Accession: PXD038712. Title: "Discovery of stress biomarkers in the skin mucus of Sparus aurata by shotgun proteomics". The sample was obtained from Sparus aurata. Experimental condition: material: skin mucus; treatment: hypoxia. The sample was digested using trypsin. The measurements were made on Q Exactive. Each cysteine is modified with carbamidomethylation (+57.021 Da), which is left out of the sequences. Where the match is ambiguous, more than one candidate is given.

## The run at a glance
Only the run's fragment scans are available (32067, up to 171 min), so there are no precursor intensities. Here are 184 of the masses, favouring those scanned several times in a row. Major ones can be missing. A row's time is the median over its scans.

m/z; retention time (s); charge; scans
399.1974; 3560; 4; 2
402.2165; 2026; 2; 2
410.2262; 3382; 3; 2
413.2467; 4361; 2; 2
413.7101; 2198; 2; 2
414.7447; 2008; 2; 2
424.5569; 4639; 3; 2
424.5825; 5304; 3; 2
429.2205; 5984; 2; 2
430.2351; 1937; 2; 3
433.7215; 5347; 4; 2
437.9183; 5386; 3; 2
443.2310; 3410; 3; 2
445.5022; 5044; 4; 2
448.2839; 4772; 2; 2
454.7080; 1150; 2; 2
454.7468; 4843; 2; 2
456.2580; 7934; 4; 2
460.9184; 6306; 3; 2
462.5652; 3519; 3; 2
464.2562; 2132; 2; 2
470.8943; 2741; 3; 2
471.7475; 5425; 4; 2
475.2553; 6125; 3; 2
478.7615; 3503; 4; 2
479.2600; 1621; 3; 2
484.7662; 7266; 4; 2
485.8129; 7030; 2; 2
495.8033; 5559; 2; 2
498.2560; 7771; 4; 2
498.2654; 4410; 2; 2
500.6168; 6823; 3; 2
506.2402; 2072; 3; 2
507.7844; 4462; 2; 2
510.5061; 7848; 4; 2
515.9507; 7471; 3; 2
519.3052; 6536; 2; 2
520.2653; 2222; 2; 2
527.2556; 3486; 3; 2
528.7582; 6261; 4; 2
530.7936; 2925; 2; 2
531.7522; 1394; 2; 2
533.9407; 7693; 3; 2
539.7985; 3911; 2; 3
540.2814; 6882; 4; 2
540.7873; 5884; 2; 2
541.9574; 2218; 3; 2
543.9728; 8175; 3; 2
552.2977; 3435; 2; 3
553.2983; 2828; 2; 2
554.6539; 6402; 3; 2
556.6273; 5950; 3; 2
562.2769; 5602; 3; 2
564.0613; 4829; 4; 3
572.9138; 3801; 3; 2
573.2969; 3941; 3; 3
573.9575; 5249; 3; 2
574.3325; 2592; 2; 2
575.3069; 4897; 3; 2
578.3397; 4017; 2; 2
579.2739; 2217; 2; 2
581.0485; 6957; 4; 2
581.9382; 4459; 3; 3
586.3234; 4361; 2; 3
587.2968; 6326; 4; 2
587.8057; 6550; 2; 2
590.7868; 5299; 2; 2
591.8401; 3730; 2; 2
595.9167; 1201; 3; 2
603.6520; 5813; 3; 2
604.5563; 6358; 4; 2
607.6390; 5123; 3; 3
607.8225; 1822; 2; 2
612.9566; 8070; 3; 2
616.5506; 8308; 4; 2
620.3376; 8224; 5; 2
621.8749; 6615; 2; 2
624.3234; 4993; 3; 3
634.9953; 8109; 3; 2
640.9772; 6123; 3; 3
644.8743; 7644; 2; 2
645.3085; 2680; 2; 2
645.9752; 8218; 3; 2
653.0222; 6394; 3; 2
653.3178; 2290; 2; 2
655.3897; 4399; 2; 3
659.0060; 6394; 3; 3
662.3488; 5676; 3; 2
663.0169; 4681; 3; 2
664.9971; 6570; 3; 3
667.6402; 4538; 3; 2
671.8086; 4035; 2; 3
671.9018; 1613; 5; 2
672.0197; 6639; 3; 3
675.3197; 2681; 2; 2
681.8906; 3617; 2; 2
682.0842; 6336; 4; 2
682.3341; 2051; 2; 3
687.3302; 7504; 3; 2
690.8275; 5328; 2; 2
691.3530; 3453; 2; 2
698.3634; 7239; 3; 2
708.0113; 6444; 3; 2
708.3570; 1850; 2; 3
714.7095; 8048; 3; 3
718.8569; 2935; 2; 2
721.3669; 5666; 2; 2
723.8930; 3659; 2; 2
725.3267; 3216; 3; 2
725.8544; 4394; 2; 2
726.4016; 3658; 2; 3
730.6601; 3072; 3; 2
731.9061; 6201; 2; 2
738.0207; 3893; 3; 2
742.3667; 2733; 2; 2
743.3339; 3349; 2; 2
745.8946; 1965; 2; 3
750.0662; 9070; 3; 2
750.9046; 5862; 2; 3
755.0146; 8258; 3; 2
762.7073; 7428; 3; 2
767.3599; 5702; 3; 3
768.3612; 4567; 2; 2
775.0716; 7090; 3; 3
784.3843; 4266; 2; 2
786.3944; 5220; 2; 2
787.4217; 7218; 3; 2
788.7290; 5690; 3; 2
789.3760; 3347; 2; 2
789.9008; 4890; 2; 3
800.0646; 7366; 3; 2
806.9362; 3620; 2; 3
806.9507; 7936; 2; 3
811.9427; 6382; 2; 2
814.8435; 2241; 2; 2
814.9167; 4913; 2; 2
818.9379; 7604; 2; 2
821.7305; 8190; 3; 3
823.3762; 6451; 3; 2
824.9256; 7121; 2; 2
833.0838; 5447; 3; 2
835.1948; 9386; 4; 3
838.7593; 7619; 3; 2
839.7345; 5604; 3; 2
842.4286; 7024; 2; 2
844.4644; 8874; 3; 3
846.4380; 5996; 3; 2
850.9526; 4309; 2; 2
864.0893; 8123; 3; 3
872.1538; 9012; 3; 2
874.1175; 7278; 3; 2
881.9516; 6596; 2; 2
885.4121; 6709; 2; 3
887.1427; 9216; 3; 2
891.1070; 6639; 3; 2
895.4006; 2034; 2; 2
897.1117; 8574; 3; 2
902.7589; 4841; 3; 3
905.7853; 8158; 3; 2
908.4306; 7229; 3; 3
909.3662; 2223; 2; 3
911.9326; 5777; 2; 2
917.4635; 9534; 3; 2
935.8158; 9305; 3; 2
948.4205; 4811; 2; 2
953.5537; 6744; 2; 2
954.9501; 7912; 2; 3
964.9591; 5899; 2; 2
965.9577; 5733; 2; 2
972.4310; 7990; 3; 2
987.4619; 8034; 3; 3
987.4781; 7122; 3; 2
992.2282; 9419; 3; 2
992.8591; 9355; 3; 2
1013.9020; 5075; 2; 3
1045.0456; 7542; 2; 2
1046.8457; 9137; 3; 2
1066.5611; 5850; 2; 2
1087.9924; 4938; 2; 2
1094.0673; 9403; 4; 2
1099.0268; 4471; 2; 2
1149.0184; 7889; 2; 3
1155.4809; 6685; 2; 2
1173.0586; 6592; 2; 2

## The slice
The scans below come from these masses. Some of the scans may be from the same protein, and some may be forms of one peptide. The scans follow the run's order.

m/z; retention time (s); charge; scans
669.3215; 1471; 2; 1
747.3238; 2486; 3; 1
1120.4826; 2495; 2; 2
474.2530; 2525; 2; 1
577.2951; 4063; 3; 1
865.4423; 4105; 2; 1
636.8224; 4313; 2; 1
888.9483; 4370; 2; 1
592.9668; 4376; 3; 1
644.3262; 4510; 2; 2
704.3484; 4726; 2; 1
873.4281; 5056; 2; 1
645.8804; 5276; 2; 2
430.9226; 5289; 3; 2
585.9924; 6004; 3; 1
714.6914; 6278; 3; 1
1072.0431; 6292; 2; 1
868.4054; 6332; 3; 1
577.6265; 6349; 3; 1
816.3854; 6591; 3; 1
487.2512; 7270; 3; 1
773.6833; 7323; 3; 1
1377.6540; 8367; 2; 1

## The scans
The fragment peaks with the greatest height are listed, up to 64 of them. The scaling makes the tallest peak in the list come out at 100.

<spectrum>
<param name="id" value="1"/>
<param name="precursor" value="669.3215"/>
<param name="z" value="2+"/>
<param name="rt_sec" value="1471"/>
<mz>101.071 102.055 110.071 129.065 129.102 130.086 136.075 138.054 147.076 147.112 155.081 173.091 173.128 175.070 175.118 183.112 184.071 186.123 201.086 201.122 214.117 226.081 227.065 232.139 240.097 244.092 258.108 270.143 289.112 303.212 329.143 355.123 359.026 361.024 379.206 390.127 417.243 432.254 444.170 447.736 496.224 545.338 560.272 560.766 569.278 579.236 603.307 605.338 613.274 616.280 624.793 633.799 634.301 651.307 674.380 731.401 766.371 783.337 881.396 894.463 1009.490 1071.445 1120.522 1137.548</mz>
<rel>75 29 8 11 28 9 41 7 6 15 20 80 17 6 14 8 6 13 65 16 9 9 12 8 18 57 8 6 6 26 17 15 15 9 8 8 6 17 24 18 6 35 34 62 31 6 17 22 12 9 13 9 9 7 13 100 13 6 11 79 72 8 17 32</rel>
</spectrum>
First choice: AEQDYGELERK
Probability: 0.99
Annotation: [(101.071, "immonium Q"), (102.055, "immonium E"), (129.102, "y1-H2O"), (130.086, "y1-NH3"), (136.075, "immonium Y"), (147.112, "y1"), (173.091, "a2"), (201.086, "b2"), (240.097, "internal EQ-H2O"), (244.092, "internal QD"), (258.108, "internal EQ"), (303.212, "y2"), (329.143, "b3"), (432.254, "y3"), (444.170, "b4"), (447.736, "y7^2"), (545.338, "y4"), (560.272, "y9-H2O^2"), (560.766, "y9-NH3^2"), (569.278, "y9^2"), (624.793, "y10-H2O^2"), (633.799, "y10^2"), (634.301, "y10^2+i"), (674.380, "y5"), (731.401, "y6"), (894.463, "y7"), (1009.490, "y8"), (1120.522, "y9-NH3"), (1137.548, "y9")]

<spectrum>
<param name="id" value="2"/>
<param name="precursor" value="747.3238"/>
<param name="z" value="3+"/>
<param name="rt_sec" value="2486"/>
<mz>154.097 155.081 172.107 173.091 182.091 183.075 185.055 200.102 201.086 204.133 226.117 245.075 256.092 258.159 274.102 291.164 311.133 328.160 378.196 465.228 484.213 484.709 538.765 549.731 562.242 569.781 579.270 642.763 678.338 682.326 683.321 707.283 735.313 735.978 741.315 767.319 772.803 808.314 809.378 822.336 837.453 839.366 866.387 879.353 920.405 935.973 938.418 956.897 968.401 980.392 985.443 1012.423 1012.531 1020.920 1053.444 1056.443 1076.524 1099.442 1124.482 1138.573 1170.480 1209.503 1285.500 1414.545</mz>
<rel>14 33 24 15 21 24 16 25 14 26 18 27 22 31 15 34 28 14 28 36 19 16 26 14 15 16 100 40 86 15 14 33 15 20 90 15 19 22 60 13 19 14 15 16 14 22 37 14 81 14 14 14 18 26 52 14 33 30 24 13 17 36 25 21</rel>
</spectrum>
First choice: QAQQERDEMADEMVNSSSGK
Probability: 0.99
Annotation: [(172.107, "a2"), (182.091, "b2-H2O"), (183.075, "b2-NH3"), (200.102, "b2"), (204.133, "y2"), (245.075, "internal DE"), (291.164, "y3"), (311.133, "b3-NH3"), (328.160, "b3"), (378.196, "y4"), (465.228, "y5"), (484.213, "b8-H2O^2"), (484.709, "b8-NH3^2"), (549.731, "b9-H2O^2"), (562.242, "y6-NH3"), (579.270, "y6"), (642.763, "b11-H2O^2"), (678.338, "y7"), (707.283, "b12-H2O^2"), (741.315, "precursor-H2O^3"), (772.803, "b13-H2O^2"), (809.378, "y8"), (822.336, "b14-H2O^2"), (839.366, "b7-NH3"), (879.353, "b15-H2O^2"), (920.405, "y9-H2O"), (938.418, "y9"), (956.897, "y17^2"), (968.401, "b8-NH3"), (1012.423, "y18-NH3^2"), (1020.920, "y18^2"), (1053.444, "y10"), (1056.443, "y19^2"), (1099.442, "b9-NH3"), (1124.482, "y11"), (1170.480, "b10-NH3"), (1285.500, "b11-NH3"), (1414.545, "b12-NH3")]

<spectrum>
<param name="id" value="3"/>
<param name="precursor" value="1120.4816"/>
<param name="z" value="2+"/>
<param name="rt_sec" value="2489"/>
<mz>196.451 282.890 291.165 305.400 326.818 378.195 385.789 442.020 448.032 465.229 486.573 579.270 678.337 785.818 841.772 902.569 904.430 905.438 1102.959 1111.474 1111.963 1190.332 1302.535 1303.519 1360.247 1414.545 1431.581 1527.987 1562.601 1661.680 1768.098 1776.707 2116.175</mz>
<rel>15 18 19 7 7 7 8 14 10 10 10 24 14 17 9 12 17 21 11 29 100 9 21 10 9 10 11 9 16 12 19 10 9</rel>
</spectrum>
The same neutral mass as scan 2, at another charge and at about the same time. Shared peaks include that scan's y3, y4, y5, y6 and y7.
First choice: QAQQERDEMADEMVNSSSGK
Probability: 0.90
Annotation: [(291.165, "y3"), (378.195, "y4"), (465.229, "y5"), (579.270, "y6"), (678.337, "y7"), (1111.474, "precursor-H2O^2"), (1111.963, "precursor-NH3^2"), (1302.535, "b11"), (1414.545, "b12-NH3"), (1431.581, "b12"), (1562.601, "b13"), (1661.680, "b14")]

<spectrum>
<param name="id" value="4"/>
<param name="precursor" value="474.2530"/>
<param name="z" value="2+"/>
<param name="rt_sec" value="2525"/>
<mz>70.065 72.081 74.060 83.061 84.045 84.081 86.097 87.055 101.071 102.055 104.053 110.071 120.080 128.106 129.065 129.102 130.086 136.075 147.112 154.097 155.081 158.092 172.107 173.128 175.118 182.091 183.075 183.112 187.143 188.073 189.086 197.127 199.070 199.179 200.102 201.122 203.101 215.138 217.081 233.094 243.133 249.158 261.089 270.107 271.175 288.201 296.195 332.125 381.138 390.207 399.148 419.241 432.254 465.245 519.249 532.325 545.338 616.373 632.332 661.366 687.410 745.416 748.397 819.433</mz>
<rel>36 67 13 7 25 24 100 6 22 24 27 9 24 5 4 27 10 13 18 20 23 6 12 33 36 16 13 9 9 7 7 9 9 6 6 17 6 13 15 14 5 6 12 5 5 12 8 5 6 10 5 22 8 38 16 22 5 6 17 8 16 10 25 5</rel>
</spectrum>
First choice: QASELMIR
Probability: 0.99
Annotation: [(84.045, "immonium E-H2O"), (86.097, "immonium L/I"), (101.071, "a1"), (102.055, "immonium E"), (104.053, "immonium M"), (158.092, "y1-NH3"), (172.107, "a2"), (175.118, "y1"), (182.091, "b2-H2O"), (183.075, "b2-NH3"), (200.102, "b2"), (270.107, "b3-NH3"), (271.175, "y2-NH3"), (288.201, "y2"), (399.148, "b4-NH3"), (419.241, "y3"), (465.245, "precursor-H2O^2"), (532.325, "y4"), (661.366, "y5"), (748.397, "y6"), (819.433, "y7")]

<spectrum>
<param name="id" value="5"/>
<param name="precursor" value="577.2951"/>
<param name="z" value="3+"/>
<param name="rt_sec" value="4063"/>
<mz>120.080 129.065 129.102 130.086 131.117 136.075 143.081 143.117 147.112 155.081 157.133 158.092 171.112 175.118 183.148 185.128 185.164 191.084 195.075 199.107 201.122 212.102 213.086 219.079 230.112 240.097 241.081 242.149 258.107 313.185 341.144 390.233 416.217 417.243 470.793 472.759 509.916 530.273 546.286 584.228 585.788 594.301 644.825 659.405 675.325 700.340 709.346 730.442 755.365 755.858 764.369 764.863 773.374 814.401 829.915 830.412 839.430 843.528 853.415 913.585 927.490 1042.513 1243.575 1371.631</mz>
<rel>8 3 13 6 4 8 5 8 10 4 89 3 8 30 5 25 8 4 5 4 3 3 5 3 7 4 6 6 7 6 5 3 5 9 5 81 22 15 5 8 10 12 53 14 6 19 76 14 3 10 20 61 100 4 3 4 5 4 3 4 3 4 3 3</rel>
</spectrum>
First choice: ALQETQDLREELER
Probability: 0.99
Annotation: [(157.133, "a2"), (158.092, "y1-NH3"), (175.118, "y1"), (185.128, "b2"), (212.102, "internal TQ-H2O"), (230.112, "internal TQ"), (240.097, "internal QE-H2O"), (242.149, "internal LQ"), (258.107, "internal QE"), (313.185, "b3"), (416.217, "y6^2"), (417.243, "y3"), (472.759, "y7^2"), (530.273, "y8^2"), (546.286, "y4"), (585.788, "y9-NH3^2"), (594.301, "y9^2"), (644.825, "y10^2"), (675.325, "y5"), (700.340, "y11-H2O^2"), (709.346, "y11^2"), (764.369, "y12-H2O^2"), (764.863, "y12-NH3^2"), (773.374, "y12^2"), (814.401, "y6-NH3"), (829.915, "y13^2"), (830.412, "y13^2+i"), (927.490, "y7-NH3"), (1042.513, "y8-NH3")]

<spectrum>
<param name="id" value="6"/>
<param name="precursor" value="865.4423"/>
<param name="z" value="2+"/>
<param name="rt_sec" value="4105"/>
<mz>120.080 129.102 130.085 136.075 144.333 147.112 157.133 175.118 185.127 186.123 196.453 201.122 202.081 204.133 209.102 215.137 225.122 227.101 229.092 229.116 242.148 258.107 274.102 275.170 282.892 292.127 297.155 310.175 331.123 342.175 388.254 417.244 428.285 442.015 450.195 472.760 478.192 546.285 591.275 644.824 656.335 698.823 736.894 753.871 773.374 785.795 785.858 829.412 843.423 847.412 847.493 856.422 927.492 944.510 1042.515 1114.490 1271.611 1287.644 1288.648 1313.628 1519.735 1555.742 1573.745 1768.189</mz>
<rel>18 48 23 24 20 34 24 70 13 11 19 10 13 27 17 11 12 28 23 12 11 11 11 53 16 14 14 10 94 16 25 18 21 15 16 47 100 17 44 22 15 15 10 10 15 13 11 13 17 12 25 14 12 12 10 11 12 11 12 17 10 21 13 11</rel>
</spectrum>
The same neutral mass as scan 5, at another charge. The peaks in common include that scan's b2, y1, y3, y4, y7^2, y10^2 and y12^2.
First choice: ALQETQDLREELER
Probability: 0.90
Annotation: [(157.133, "a2"), (175.118, "y1"), (185.127, "b2"), (417.244, "y3"), (472.760, "y7^2"), (546.285, "y4"), (644.824, "y10^2"), (773.374, "y12^2"), (856.422, "precursor-H2O^2"), (927.492, "y7-NH3"), (944.510, "y7"), (1042.515, "y8-NH3"), (1271.611, "y10-NH3"), (1288.648, "y10"), (1313.628, "b11"), (1555.742, "b13")]

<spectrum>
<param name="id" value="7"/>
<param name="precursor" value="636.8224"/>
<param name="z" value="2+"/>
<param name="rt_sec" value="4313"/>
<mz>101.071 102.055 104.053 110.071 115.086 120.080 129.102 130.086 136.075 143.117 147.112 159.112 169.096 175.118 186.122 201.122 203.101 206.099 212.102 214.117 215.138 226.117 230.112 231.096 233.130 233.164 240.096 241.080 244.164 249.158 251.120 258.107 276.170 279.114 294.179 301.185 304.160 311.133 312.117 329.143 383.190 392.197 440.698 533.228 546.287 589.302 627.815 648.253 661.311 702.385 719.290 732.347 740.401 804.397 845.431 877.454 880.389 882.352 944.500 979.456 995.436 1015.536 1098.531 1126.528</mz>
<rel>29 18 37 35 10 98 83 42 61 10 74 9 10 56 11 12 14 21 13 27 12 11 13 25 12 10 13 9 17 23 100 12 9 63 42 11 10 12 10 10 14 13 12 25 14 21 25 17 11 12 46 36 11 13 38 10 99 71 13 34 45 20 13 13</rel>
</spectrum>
First choice: QEAVIADLEER
Probability: 0.99
Annotation: [(101.071, "a1"), (102.055, "immonium E"), (175.118, "y1"), (230.112, "a2"), (240.096, "b2-H2O"), (241.080, "b2-NH3"), (258.107, "b2"), (304.160, "y2"), (311.133, "b3-H2O"), (312.117, "b3-NH3"), (329.143, "b3"), (546.287, "y4"), (627.815, "precursor-H2O^2"), (661.311, "y5"), (732.347, "y6"), (845.431, "y7"), (944.500, "y8"), (1015.536, "y9"), (1098.531, "b10")]

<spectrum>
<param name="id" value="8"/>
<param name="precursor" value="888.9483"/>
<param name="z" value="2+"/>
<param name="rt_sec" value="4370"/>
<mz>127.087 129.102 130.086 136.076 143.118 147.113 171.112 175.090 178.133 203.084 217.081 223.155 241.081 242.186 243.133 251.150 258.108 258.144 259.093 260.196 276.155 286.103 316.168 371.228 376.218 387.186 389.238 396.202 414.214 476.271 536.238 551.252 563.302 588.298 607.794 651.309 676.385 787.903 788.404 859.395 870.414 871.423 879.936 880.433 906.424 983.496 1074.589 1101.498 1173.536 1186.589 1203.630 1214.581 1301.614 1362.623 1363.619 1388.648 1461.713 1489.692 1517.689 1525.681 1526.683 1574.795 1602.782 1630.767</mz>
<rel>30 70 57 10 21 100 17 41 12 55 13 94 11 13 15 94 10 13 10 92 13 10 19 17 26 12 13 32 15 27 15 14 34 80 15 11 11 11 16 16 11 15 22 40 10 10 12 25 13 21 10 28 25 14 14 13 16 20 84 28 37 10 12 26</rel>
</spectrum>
First choice: AMLEEERQNLSSELK
Probability: 0.90
Annotation: [(129.102, "y1-H2O"), (130.086, "y1-NH3"), (147.113, "y1"), (175.090, "a2"), (203.084, "b2"), (217.081, "internal SE"), (241.081, "internal EE-H2O"), (242.186, "y2-H2O"), (243.133, "internal LE"), (259.093, "internal EE"), (260.196, "y2"), (316.168, "b3"), (371.228, "y3-H2O"), (389.238, "y3"), (476.271, "y4"), (551.252, "b9^2"), (563.302, "y5"), (607.794, "b10^2"), (651.309, "b11^2"), (676.385, "y6"), (787.903, "y13^2"), (788.404, "y13^2+i"), (859.395, "b7"), (879.936, "precursor-H2O^2"), (880.433, "precursor-NH3^2"), (1074.589, "y9"), (1101.498, "b9"), (1186.589, "a10"), (1203.630, "y10"), (1214.581, "b10"), (1301.614, "b11"), (1388.648, "b12"), (1461.713, "y12"), (1489.692, "a13"), (1517.689, "b13"), (1574.795, "y13"), (1602.782, "a14"), (1630.767, "b14")]

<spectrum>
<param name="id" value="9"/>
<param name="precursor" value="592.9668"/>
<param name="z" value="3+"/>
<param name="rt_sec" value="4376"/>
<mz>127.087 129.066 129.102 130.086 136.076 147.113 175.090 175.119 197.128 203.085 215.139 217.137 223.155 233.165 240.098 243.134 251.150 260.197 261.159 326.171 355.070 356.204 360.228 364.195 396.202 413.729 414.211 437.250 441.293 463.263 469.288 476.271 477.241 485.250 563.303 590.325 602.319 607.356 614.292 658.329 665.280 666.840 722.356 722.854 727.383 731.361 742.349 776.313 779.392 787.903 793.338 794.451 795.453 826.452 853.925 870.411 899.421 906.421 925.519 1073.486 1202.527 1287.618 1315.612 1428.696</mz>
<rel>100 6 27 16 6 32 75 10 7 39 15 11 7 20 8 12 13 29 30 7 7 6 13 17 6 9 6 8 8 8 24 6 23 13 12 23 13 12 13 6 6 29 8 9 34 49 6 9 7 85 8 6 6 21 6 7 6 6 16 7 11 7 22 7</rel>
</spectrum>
The same neutral mass as scan 8, at another charge and at about the same time. Shared peaks include scan 8's b2, y1, y2, y4, y5 and y13^2.
First choice: AMLEEERQNLSSELK
Probability: 0.99
Annotation: [(129.102, "y1-H2O"), (130.086, "y1-NH3"), (147.113, "y1"), (175.090, "a2"), (203.085, "b2"), (260.197, "y2"), (414.211, "internal ERQ"), (476.271, "y4"), (563.303, "y5"), (602.319, "y10^2"), (658.329, "y11-NH3^2"), (666.840, "y11^2"), (722.356, "y12-H2O^2"), (722.854, "y12-NH3^2"), (731.361, "y12^2"), (779.392, "y13-NH3^2"), (787.903, "y13^2")]
Another precursor seems to contribute: FLVVHLGGTSR [z=2] - y1 175.119, b2 261.159, b3 360.228, y5 477.241, y6 590.325, y7 727.383, y8 826.452, y9 925.519

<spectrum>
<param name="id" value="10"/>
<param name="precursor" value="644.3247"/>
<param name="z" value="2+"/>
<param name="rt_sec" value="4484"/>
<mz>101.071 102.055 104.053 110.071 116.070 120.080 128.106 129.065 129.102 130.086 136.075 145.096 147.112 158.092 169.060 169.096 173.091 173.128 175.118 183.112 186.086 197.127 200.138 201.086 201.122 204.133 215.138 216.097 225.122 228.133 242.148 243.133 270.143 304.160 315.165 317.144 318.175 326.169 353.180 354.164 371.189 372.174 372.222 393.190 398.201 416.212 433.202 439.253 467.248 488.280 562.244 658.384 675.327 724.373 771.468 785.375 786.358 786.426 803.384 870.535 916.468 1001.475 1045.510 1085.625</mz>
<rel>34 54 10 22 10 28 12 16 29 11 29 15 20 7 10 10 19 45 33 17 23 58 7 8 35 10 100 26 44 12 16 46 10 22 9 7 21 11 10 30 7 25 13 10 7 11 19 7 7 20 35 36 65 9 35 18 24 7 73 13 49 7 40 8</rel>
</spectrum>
First choice: ELEIQLEEER
Probability: 0.99
Annotation: [(101.071, "immonium Q"), (102.055, "a1"), (158.092, "y1-NH3"), (175.118, "y1"), (215.138, "a2"), (225.122, "b2-H2O"), (242.148, "internal IQ"), (243.133, "b2"), (304.160, "y2"), (353.180, "internal EIQ-H2O"), (354.164, "b3-H2O"), (371.189, "internal EIQ"), (372.174, "b3"), (393.190, "y6-H2O^2"), (433.202, "y3"), (467.248, "b4-H2O"), (562.244, "y4"), (675.327, "y5"), (785.375, "y6-H2O"), (786.358, "y6-NH3"), (803.384, "y6"), (916.468, "y7"), (1045.510, "y8")]

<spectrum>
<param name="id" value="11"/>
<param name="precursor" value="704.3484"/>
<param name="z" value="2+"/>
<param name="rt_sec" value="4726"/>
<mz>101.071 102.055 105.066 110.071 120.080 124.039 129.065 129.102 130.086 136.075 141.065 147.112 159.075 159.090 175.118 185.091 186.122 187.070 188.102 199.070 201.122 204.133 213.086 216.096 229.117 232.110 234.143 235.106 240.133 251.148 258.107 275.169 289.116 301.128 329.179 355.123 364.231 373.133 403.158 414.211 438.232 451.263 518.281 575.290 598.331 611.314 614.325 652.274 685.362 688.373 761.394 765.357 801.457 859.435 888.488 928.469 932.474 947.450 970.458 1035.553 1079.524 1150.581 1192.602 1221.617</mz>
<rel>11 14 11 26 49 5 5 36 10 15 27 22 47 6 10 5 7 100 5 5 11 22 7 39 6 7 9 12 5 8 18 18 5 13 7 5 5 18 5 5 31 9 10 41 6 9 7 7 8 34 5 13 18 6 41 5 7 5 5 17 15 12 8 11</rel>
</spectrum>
First choice: GEADFSIIHYAGK
Probability: 0.99
Annotation: [(101.071, "internal AG-CO"), (102.055, "immonium E"), (110.071, "immonium H"), (120.080, "immonium F"), (129.065, "internal AG"), (129.102, "y1-H2O"), (130.086, "y1-NH3"), (136.075, "immonium Y"), (147.112, "y1"), (159.075, "a2"), (186.122, "y2-H2O"), (187.070, "b2"), (201.122, "internal SI"), (204.133, "y2"), (235.106, "internal FS"), (251.148, "internal IH"), (258.107, "b3"), (275.169, "y3"), (301.128, "internal HY"), (355.123, "b4-H2O"), (364.231, "internal IIH"), (373.133, "b4"), (414.211, "internal IHY"), (438.232, "y4"), (451.263, "internal SIIH"), (518.281, "y9^2"), (575.290, "y5"), (611.314, "y11^2"), (688.373, "y6"), (801.457, "y7"), (888.488, "y8"), (970.458, "b9"), (1035.553, "y9"), (1150.581, "y10"), (1221.617, "y11")]

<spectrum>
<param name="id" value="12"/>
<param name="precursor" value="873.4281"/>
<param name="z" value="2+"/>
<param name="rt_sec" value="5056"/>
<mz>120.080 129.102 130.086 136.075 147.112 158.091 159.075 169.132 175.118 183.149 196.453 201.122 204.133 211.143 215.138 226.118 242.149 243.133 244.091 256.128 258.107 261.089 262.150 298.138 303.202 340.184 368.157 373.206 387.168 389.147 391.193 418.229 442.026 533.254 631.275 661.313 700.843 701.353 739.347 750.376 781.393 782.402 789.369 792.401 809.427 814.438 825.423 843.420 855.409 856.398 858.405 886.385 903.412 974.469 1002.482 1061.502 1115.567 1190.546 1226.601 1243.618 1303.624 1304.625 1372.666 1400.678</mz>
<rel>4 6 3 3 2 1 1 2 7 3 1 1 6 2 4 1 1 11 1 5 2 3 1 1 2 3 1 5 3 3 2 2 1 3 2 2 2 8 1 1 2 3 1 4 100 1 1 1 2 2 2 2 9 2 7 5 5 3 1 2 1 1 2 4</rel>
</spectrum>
First choice: LEMEQLVNQQDDVGK
Probability: 0.90
Annotation: [(129.102, "y1-H2O"), (130.086, "y1-NH3"), (147.112, "y1"), (204.133, "y2"), (215.138, "a2"), (243.133, "b2"), (303.202, "y3"), (389.147, "internal MEQ"), (418.229, "y4"), (533.254, "y5"), (631.275, "b5"), (661.313, "y6"), (789.369, "y7"), (843.420, "b7"), (886.385, "y8-NH3"), (903.412, "y8"), (1002.482, "y9"), (1115.567, "y10"), (1226.601, "y11-NH3"), (1243.618, "y11"), (1372.666, "y12")]

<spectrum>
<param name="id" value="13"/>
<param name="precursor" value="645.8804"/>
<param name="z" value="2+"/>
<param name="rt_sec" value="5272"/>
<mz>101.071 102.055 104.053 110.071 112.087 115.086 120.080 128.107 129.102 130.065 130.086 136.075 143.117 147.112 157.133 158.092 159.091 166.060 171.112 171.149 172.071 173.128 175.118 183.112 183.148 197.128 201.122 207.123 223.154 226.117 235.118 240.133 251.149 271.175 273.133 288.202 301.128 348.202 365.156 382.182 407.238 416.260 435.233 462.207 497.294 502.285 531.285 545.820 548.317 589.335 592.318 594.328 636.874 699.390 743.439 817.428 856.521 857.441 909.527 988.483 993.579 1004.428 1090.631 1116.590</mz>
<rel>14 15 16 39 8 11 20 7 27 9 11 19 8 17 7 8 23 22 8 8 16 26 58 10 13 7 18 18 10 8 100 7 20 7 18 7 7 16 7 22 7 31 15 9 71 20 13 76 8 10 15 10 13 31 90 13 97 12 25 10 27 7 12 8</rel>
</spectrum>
First choice: LSPHLVLDQLR
Probability: 0.99
Annotation: [(101.071, "immonium Q"), (110.071, "immonium H"), (112.087, "immonium R-NH3"), (158.092, "y1-NH3"), (173.128, "a2"), (175.118, "y1"), (183.112, "b2-H2O"), (201.122, "b2"), (207.123, "internal PH-CO"), (223.154, "internal HL-CO"), (235.118, "internal PH"), (251.149, "internal HL"), (271.175, "y2-NH3"), (288.202, "y2"), (348.202, "internal PHL"), (407.238, "a4"), (416.260, "y3"), (435.233, "b4"), (497.294, "y8^2"), (502.285, "b9^2"), (531.285, "y4"), (545.820, "y9^2"), (548.317, "b5"), (589.335, "y10^2"), (636.874, "precursor-H2O^2"), (743.439, "y6"), (856.521, "y7"), (993.579, "y8"), (1090.631, "y9")]

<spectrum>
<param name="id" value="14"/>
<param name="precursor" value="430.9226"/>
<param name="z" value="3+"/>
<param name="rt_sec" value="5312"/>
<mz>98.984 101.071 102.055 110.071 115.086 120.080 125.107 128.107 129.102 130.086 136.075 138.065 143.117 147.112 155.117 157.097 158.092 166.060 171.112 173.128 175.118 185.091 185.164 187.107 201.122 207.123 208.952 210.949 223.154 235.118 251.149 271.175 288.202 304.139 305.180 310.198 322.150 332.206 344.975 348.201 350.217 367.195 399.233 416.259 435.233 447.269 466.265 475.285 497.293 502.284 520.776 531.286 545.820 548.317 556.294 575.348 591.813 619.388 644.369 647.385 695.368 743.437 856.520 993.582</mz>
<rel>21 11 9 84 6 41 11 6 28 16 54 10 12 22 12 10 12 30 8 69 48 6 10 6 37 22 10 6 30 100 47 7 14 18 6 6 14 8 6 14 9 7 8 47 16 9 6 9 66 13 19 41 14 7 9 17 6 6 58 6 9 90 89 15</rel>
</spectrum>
The same neutral mass as scan 13, in a different charge state. Shared peaks include that scan's y2, y3, y4, y6, y7, y8, y8^2 and y9^2.
First choice: LSPHLVLDQLR
Probability: 0.99
Annotation: [(101.071, "immonium Q"), (110.071, "immonium H"), (157.097, "internal SP-CO"), (158.092, "y1-NH3"), (173.128, "a2"), (175.118, "y1"), (185.091, "internal SP"), (201.122, "b2"), (207.123, "internal PH-CO"), (223.154, "internal HL-CO"), (235.118, "internal PH"), (251.149, "internal HL"), (271.175, "y2-NH3"), (288.202, "y2"), (304.139, "internal SPH-H2O"), (322.150, "internal SPH"), (348.201, "internal PHL"), (350.217, "internal HLV"), (399.233, "y3-NH3"), (416.259, "y3"), (435.233, "b4"), (447.269, "internal PHLV"), (497.293, "y8^2"), (502.284, "b9^2"), (531.286, "y4"), (545.820, "y9^2"), (548.317, "b5"), (619.388, "a6"), (644.369, "y5"), (647.385, "b6"), (743.437, "y6"), (856.520, "y7"), (993.582, "y8")]

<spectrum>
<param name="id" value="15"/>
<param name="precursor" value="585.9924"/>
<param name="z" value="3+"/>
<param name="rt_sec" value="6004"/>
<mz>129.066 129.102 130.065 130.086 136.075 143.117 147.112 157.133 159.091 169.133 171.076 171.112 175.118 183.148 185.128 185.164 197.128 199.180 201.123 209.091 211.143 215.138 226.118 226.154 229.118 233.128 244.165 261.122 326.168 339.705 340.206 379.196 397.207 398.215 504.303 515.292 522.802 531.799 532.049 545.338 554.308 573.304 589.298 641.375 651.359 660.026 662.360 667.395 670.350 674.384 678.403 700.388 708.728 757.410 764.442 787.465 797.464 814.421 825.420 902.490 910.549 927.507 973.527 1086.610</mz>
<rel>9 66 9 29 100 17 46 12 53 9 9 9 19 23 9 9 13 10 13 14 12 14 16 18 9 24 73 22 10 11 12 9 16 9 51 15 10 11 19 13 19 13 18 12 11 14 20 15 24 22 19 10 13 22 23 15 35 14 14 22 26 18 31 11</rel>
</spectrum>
First choice: NKQEAVIADLEERLK
Probability: 0.99
Annotation: [(129.102, "y1-H2O"), (130.086, "y1-NH3"), (147.112, "y1"), (226.118, "b2-NH3"), (545.338, "y4"), (670.350, "b6"), (674.384, "y5"), (757.410, "y13^2"), (787.465, "y6"), (902.490, "y7"), (973.527, "y8"), (1086.610, "y9")]
Another precursor seems to contribute: YPLGVHFLPK [z=2] - y2 244.165, b2 261.122, y5 641.375, y7 797.464, b7 814.421, y8 910.549, b8 927.507

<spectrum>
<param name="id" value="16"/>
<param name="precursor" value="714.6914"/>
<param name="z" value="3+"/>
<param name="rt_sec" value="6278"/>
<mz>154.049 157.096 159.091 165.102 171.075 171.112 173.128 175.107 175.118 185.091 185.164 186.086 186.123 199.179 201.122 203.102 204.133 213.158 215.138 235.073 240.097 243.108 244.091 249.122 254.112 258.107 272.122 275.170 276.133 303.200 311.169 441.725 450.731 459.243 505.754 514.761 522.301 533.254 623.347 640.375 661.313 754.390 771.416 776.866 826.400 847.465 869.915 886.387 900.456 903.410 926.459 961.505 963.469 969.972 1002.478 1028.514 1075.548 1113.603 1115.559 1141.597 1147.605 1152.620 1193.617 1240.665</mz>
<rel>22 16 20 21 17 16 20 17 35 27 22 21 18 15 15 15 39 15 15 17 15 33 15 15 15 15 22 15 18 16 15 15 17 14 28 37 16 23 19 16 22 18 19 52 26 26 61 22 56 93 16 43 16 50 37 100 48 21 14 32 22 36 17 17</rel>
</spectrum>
Against scan 12, this peptide measures about 396.21 Da heavier. The peaks in common include scan 12's y2, y3, y5, y6, y8, y9 and y10.
First choice: (pyro)-QLRLEM(ox)EQLVNQQDDVGK
Probability: 0.90
Annotation: [(186.123, "y2-H2O"), (204.133, "y2"), (272.122, "internal DVG"), (303.200, "y3"), (533.254, "y5"), (623.347, "b5"), (661.313, "y6"), (886.387, "y8-NH3"), (903.410, "y8"), (1002.478, "y9"), (1115.559, "y10")]

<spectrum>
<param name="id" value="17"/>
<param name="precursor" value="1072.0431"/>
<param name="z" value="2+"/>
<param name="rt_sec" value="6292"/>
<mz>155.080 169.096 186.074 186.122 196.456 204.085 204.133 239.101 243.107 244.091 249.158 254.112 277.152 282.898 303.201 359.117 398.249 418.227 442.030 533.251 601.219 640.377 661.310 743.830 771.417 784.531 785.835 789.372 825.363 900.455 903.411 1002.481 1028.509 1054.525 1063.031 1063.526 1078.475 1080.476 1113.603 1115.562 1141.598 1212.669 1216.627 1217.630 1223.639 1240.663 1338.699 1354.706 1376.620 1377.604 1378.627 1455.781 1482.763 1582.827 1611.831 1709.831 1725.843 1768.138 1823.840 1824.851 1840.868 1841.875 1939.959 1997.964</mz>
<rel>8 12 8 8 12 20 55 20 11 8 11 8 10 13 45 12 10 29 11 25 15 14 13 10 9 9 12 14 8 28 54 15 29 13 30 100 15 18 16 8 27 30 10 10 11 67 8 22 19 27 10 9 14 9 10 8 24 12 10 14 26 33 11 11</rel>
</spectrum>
Relative to scan 12, this peptide measures about 397.23 Da heavier. Shared peaks include that scan's y3, y4, y5, y6, y7, y8, y9 and y10. Moved by the same mass: scan 12's b2 to 640.377 (b5 here), b5 to 1028.509 (b8 here), b7 to 1240.663 (b10 here).
First choice: QLRLEMEQLVNQQDDVGK
Probability: 0.99
Annotation: [(186.122, "y2-H2O"), (204.133, "y2"), (243.107, "internal NQ"), (244.091, "internal QD"), (303.201, "y3"), (359.117, "internal QDD"), (398.249, "b3"), (418.227, "y4"), (533.251, "y5"), (640.377, "b5"), (661.310, "y6"), (771.417, "b6"), (789.372, "y7"), (900.455, "b7"), (903.411, "y8"), (1002.481, "y9"), (1028.509, "b8"), (1063.031, "precursor-H2O^2"), (1063.526, "precursor-NH3^2"), (1113.603, "a9"), (1115.562, "y10"), (1141.598, "b9"), (1212.669, "a10"), (1223.639, "b10-NH3"), (1240.663, "b10"), (1354.706, "b11"), (1482.763, "b12"), (1725.843, "b14"), (1823.840, "b15-NH3"), (1824.851, "b15-NH3+i"), (1840.868, "b15"), (1841.875, "b15+i"), (1939.959, "b16"), (1997.964, "y17-NH3")]

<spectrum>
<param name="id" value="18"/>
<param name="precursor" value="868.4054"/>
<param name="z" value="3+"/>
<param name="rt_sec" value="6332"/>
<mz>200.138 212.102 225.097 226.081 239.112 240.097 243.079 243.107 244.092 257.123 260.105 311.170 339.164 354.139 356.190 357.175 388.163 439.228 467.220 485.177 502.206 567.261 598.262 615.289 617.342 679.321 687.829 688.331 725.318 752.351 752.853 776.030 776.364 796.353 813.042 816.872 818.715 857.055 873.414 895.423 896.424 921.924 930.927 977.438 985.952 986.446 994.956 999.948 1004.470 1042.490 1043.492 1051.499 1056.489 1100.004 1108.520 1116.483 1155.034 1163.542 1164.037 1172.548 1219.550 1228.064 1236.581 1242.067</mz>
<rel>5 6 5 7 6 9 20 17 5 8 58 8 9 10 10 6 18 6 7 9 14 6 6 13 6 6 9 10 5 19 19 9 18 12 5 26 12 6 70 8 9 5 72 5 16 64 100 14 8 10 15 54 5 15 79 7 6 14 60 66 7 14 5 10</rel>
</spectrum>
First choice: MQQNIQDLEEQLEEEESARQR
Probability: 0.99
Annotation: [(243.079, "b2-NH3"), (243.107, "internal QN"), (244.092, "internal QD"), (257.123, "internal QQ"), (260.105, "b2"), (356.190, "internal QNI"), (357.175, "internal IQD"), (388.163, "b3"), (485.177, "b4-NH3"), (502.206, "b4"), (567.261, "y9^2"), (598.262, "b5-NH3"), (615.289, "b5"), (617.342, "y5"), (679.321, "y11-NH3^2"), (687.829, "y11^2"), (688.331, "y11^2+i"), (752.351, "y12^2"), (752.853, "y12^2+i"), (816.872, "y13^2"), (873.414, "y14^2"), (921.924, "y15-H2O^2"), (930.927, "y15^2"), (985.952, "y16-H2O^2"), (994.956, "y16^2"), (1004.470, "y8"), (1042.490, "y17-H2O^2"), (1051.499, "y17^2"), (1100.004, "y18-NH3^2"), (1108.520, "y18^2"), (1116.483, "y9-NH3"), (1163.542, "y19-H2O^2"), (1164.037, "y19-NH3^2"), (1172.548, "y19^2"), (1228.064, "y20-NH3^2"), (1236.581, "y20^2")]

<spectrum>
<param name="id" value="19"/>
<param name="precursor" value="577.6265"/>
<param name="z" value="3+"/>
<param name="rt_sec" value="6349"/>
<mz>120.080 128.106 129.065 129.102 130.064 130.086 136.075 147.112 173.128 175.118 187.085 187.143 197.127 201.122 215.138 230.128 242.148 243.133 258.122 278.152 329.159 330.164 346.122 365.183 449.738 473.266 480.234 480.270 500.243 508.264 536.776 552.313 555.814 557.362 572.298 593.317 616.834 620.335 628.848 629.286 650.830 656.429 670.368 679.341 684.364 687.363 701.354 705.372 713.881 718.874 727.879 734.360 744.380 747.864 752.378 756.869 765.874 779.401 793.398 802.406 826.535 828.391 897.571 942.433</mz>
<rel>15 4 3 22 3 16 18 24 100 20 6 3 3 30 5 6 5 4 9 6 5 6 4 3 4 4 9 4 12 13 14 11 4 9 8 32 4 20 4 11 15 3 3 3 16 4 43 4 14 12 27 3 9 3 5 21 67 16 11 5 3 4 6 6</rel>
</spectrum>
First choice: SLETDLLNAAEQRDR
Probability: 0.99
Annotation: [(173.128, "a2"), (175.118, "y1"), (201.122, "b2"), (215.138, "internal LE-CO"), (243.133, "internal LE"), (330.164, "b3"), (346.122, "internal ETD"), (480.234, "y8^2"), (536.776, "y9^2"), (593.317, "y10^2"), (650.830, "y11^2"), (701.354, "y12^2"), (756.869, "y13-H2O^2"), (765.874, "y13^2"), (828.391, "y7-NH3"), (942.433, "y8-NH3")]

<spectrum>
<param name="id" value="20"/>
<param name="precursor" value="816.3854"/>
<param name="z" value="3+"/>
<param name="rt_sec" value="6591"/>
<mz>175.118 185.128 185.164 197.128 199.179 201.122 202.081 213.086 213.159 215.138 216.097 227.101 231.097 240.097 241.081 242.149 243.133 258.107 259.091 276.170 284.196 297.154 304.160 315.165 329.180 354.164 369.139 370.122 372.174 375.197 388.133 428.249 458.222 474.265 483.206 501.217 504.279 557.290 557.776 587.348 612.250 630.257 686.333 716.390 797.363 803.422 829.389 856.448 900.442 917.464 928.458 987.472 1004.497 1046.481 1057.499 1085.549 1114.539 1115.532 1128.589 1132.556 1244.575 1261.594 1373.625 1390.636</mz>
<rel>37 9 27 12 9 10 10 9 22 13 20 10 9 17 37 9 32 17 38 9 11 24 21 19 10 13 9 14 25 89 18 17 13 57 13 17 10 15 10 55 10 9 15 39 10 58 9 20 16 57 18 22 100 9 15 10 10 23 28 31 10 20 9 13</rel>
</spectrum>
First choice: VSQLEEELEEEQSNSELVAER
Probability: 0.99
Annotation: [(175.118, "y1"), (185.164, "internal LV-CO"), (202.081, "internal SN"), (213.159, "internal LV"), (215.138, "internal LE-CO"), (216.097, "internal SQ"), (231.097, "internal EE-CO"), (240.097, "internal EQ-H2O"), (241.081, "internal EE-H2O"), (242.149, "internal QL"), (243.133, "internal LE"), (258.107, "internal EQ"), (259.091, "internal EE"), (284.196, "internal LVA"), (297.154, "b3-H2O"), (304.160, "y2"), (315.165, "b3"), (329.180, "internal SQL"), (354.164, "internal LEE-H2O"), (370.122, "internal EEE-H2O"), (372.174, "internal LEE"), (375.197, "y3"), (388.133, "internal EEE"), (428.249, "b4"), (458.222, "internal SQLE"), (474.265, "y4"), (501.217, "internal LEEE"), (557.290, "b5"), (557.776, "y10-H2O^2"), (587.348, "y5"), (686.333, "b6"), (716.390, "y6"), (797.363, "b7-H2O"), (803.422, "y7"), (900.442, "y8-NH3"), (917.464, "y8"), (928.458, "b8"), (987.472, "y9-NH3"), (1004.497, "y9"), (1057.499, "b9"), (1114.539, "y10-H2O"), (1115.532, "y10-NH3"), (1132.556, "y10"), (1244.575, "y11-NH3"), (1261.594, "y11"), (1390.636, "y12")]

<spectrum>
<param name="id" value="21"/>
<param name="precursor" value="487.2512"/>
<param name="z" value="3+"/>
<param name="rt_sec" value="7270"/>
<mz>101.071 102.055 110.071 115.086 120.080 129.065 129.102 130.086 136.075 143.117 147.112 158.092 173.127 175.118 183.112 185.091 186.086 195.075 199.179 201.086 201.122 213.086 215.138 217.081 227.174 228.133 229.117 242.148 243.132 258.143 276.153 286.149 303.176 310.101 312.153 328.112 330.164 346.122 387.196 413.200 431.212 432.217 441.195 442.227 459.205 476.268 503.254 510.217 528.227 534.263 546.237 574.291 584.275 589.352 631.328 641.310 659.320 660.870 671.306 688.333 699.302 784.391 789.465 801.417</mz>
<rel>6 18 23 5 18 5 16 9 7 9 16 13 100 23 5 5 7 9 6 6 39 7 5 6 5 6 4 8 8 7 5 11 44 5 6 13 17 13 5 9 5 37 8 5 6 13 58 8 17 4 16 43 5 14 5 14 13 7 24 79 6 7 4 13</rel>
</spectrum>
Compared with scan 19, this peptide measures about 271.13 Da lighter. Shared peaks include scan 19's b2, b3 and y1.
First choice: SLETDLLNAAEQR
Probability: 0.99
Annotation: [(101.071, "immonium Q"), (102.055, "immonium E"), (158.092, "y1-NH3"), (173.127, "a2"), (175.118, "y1"), (183.112, "b2-H2O"), (186.086, "internal NA"), (199.179, "internal LL-CO"), (201.086, "internal AE"), (201.122, "b2"), (215.138, "internal LE-CO"), (217.081, "internal TD"), (227.174, "internal LL"), (228.133, "internal LN"), (229.117, "internal DL"), (243.132, "internal LE"), (286.149, "y2-NH3"), (303.176, "y2"), (312.153, "b3-H2O"), (328.112, "internal ETD-H2O"), (330.164, "b3"), (346.122, "internal ETD"), (413.200, "b4-H2O"), (431.212, "b4"), (432.217, "y3"), (459.205, "internal LETD"), (503.254, "y4"), (528.227, "b5-H2O"), (546.237, "b5"), (574.291, "y5"), (631.328, "a6"), (641.310, "b6-H2O"), (659.320, "b6"), (671.306, "y6-NH3"), (688.333, "y6"), (784.391, "y7-NH3"), (801.417, "y7")]

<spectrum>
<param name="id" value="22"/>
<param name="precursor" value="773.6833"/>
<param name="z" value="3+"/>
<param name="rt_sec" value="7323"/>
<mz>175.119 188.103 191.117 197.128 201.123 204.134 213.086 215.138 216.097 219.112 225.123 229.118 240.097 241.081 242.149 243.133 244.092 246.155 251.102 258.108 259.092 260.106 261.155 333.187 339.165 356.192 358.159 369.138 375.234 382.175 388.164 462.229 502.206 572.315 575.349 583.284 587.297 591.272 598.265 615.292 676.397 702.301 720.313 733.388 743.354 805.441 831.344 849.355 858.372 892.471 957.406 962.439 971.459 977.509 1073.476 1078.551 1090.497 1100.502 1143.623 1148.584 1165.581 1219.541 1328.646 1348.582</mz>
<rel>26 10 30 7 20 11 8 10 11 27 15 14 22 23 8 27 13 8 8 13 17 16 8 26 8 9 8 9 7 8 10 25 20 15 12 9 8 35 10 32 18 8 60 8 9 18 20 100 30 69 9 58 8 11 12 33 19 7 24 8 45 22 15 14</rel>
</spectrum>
Relative to scan 18, this peptide measures about 284.17 Da lighter. The peaks in common include that scan's b2, b3, b4 and b5. Shifted by that mass: that scan's y8 to 720.313 (y6 here).
First choice: MQQNIQDLEEQLEEEESAR
Probability: 0.99
Annotation: [(175.119, "y1"), (201.123, "internal DL-CO"), (215.138, "internal LE-CO"), (216.097, "internal QD-CO"), (225.123, "internal LE-H2O"), (229.118, "internal DL"), (240.097, "internal EQ-H2O"), (241.081, "internal EE-H2O"), (242.149, "internal IQ"), (243.133, "internal LE"), (244.092, "internal QD"), (246.155, "y2"), (258.108, "internal EQ"), (259.092, "internal EE"), (260.106, "b2"), (333.187, "y3"), (356.192, "internal QNI"), (358.159, "internal DLE"), (388.164, "b3"), (462.229, "y4"), (502.206, "b4"), (587.297, "a5"), (591.272, "y5"), (598.265, "b5-NH3"), (615.292, "b5"), (702.301, "y6-H2O"), (720.313, "y6"), (743.354, "b6"), (831.344, "y7-H2O"), (849.355, "y7"), (858.372, "b7"), (962.439, "y8"), (971.459, "b8"), (1073.476, "y9-NH3"), (1090.497, "y9"), (1100.502, "b9"), (1219.541, "y10"), (1348.582, "y11")]

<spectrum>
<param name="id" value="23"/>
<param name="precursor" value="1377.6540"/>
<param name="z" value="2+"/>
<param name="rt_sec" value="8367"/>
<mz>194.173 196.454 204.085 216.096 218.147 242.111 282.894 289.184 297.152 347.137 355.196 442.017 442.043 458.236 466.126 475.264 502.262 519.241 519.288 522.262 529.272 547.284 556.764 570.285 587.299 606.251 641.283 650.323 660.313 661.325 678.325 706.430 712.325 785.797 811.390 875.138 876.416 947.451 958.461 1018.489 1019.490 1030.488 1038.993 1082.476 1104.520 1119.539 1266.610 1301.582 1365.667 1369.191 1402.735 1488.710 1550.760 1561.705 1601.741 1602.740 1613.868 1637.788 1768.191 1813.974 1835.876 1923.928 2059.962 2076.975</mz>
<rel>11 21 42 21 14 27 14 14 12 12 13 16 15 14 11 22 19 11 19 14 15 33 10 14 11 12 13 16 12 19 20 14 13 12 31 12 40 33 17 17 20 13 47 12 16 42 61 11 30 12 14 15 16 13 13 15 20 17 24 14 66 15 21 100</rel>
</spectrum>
First choice: FLASGAMPGSPTSNAVFTAASQADWAAK
Probability: 0.90
Annotation: [(216.096, "internal SQ"), (218.147, "y2"), (242.111, "internal PGS"), (289.184, "y3"), (347.137, "internal SGAM"), (458.236, "b5-H2O"), (475.264, "y4"), (519.288, "a6"), (529.272, "b6-H2O"), (547.284, "b6"), (570.285, "internal PTSNAV"), (660.313, "b7-H2O"), (661.325, "y6"), (678.325, "b7"), (876.416, "y8"), (947.451, "y9"), (1018.489, "y10"), (1019.490, "y10+i"), (1030.488, "y21-NH3^2"), (1038.993, "y21^2"), (1104.520, "y22^2"), (1119.539, "y11"), (1266.610, "y12"), (1301.582, "b14-NH3"), (1365.667, "y13"), (1488.710, "b16"), (1550.760, "y15"), (1637.788, "y16"), (1835.876, "y18"), (2059.962, "y21-NH3"), (2076.975, "y21")]

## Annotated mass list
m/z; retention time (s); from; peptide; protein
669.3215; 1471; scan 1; AEQDYGELERK; myh14
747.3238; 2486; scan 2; QAQQERDEMADEMVNSSSGK; myh14
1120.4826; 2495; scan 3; QAQQERDEMADEMVNSSSGK; myh14
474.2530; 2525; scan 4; QASELMIR; myh14
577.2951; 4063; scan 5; ALQETQDLREELER; myh14
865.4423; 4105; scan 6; ALQETQDLREELER; myh14
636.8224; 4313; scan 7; QEAVIADLEER; myh14
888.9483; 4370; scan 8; AMLEEERQNLSSELK; myh14
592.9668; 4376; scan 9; AMLEEERQNLSSELK; myh14
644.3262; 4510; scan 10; ELEIQLEEER; myh14
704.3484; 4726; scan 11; GEADFSIIHYAGK; myh14
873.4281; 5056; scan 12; LEMEQLVNQQDDVGK; myh14
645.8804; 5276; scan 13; LSPHLVLDQLR; myh14
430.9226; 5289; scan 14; LSPHLVLDQLR; myh14
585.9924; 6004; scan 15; NKQEAVIADLEERLK; myh14
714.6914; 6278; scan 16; (pyro)-QLRLEM(ox)EQLVNQQDDVGK; myh14
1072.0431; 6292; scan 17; QLRLEMEQLVNQQDDVGK; myh14
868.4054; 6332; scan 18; MQQNIQDLEEQLEEEESARQR; myh14
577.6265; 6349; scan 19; SLETDLLNAAEQRDR; myh14
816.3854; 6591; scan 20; VSQLEEELEEEQSNSELVAER; myh14
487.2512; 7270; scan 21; SLETDLLNAAEQR; myh14
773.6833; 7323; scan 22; MQQNIQDLEEQLEEEESAR; myh14
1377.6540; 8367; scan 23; FLASGAMPGSPTSNAVFTAASQADWAAK; myh14

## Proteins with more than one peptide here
- Scans 1, 2, 3, 4, 5, 6, 7, 8, 9, 10, 11, 12, 13, 14, 15, 16, 17, 18, 19, 20, 21, 22 and 23: 18 peptides of Myosin-10-like (myh14, A0A671X426). These scans cover residues 15-42, 588-600, 734-744, 789-796, 915-925, 992-1012, 1026-1040, 1074-1088, 1271-1285, 1535-1548, 1552-1569, 1644-1653, 1749-1768 and 1782-1802 of its 2039 residues.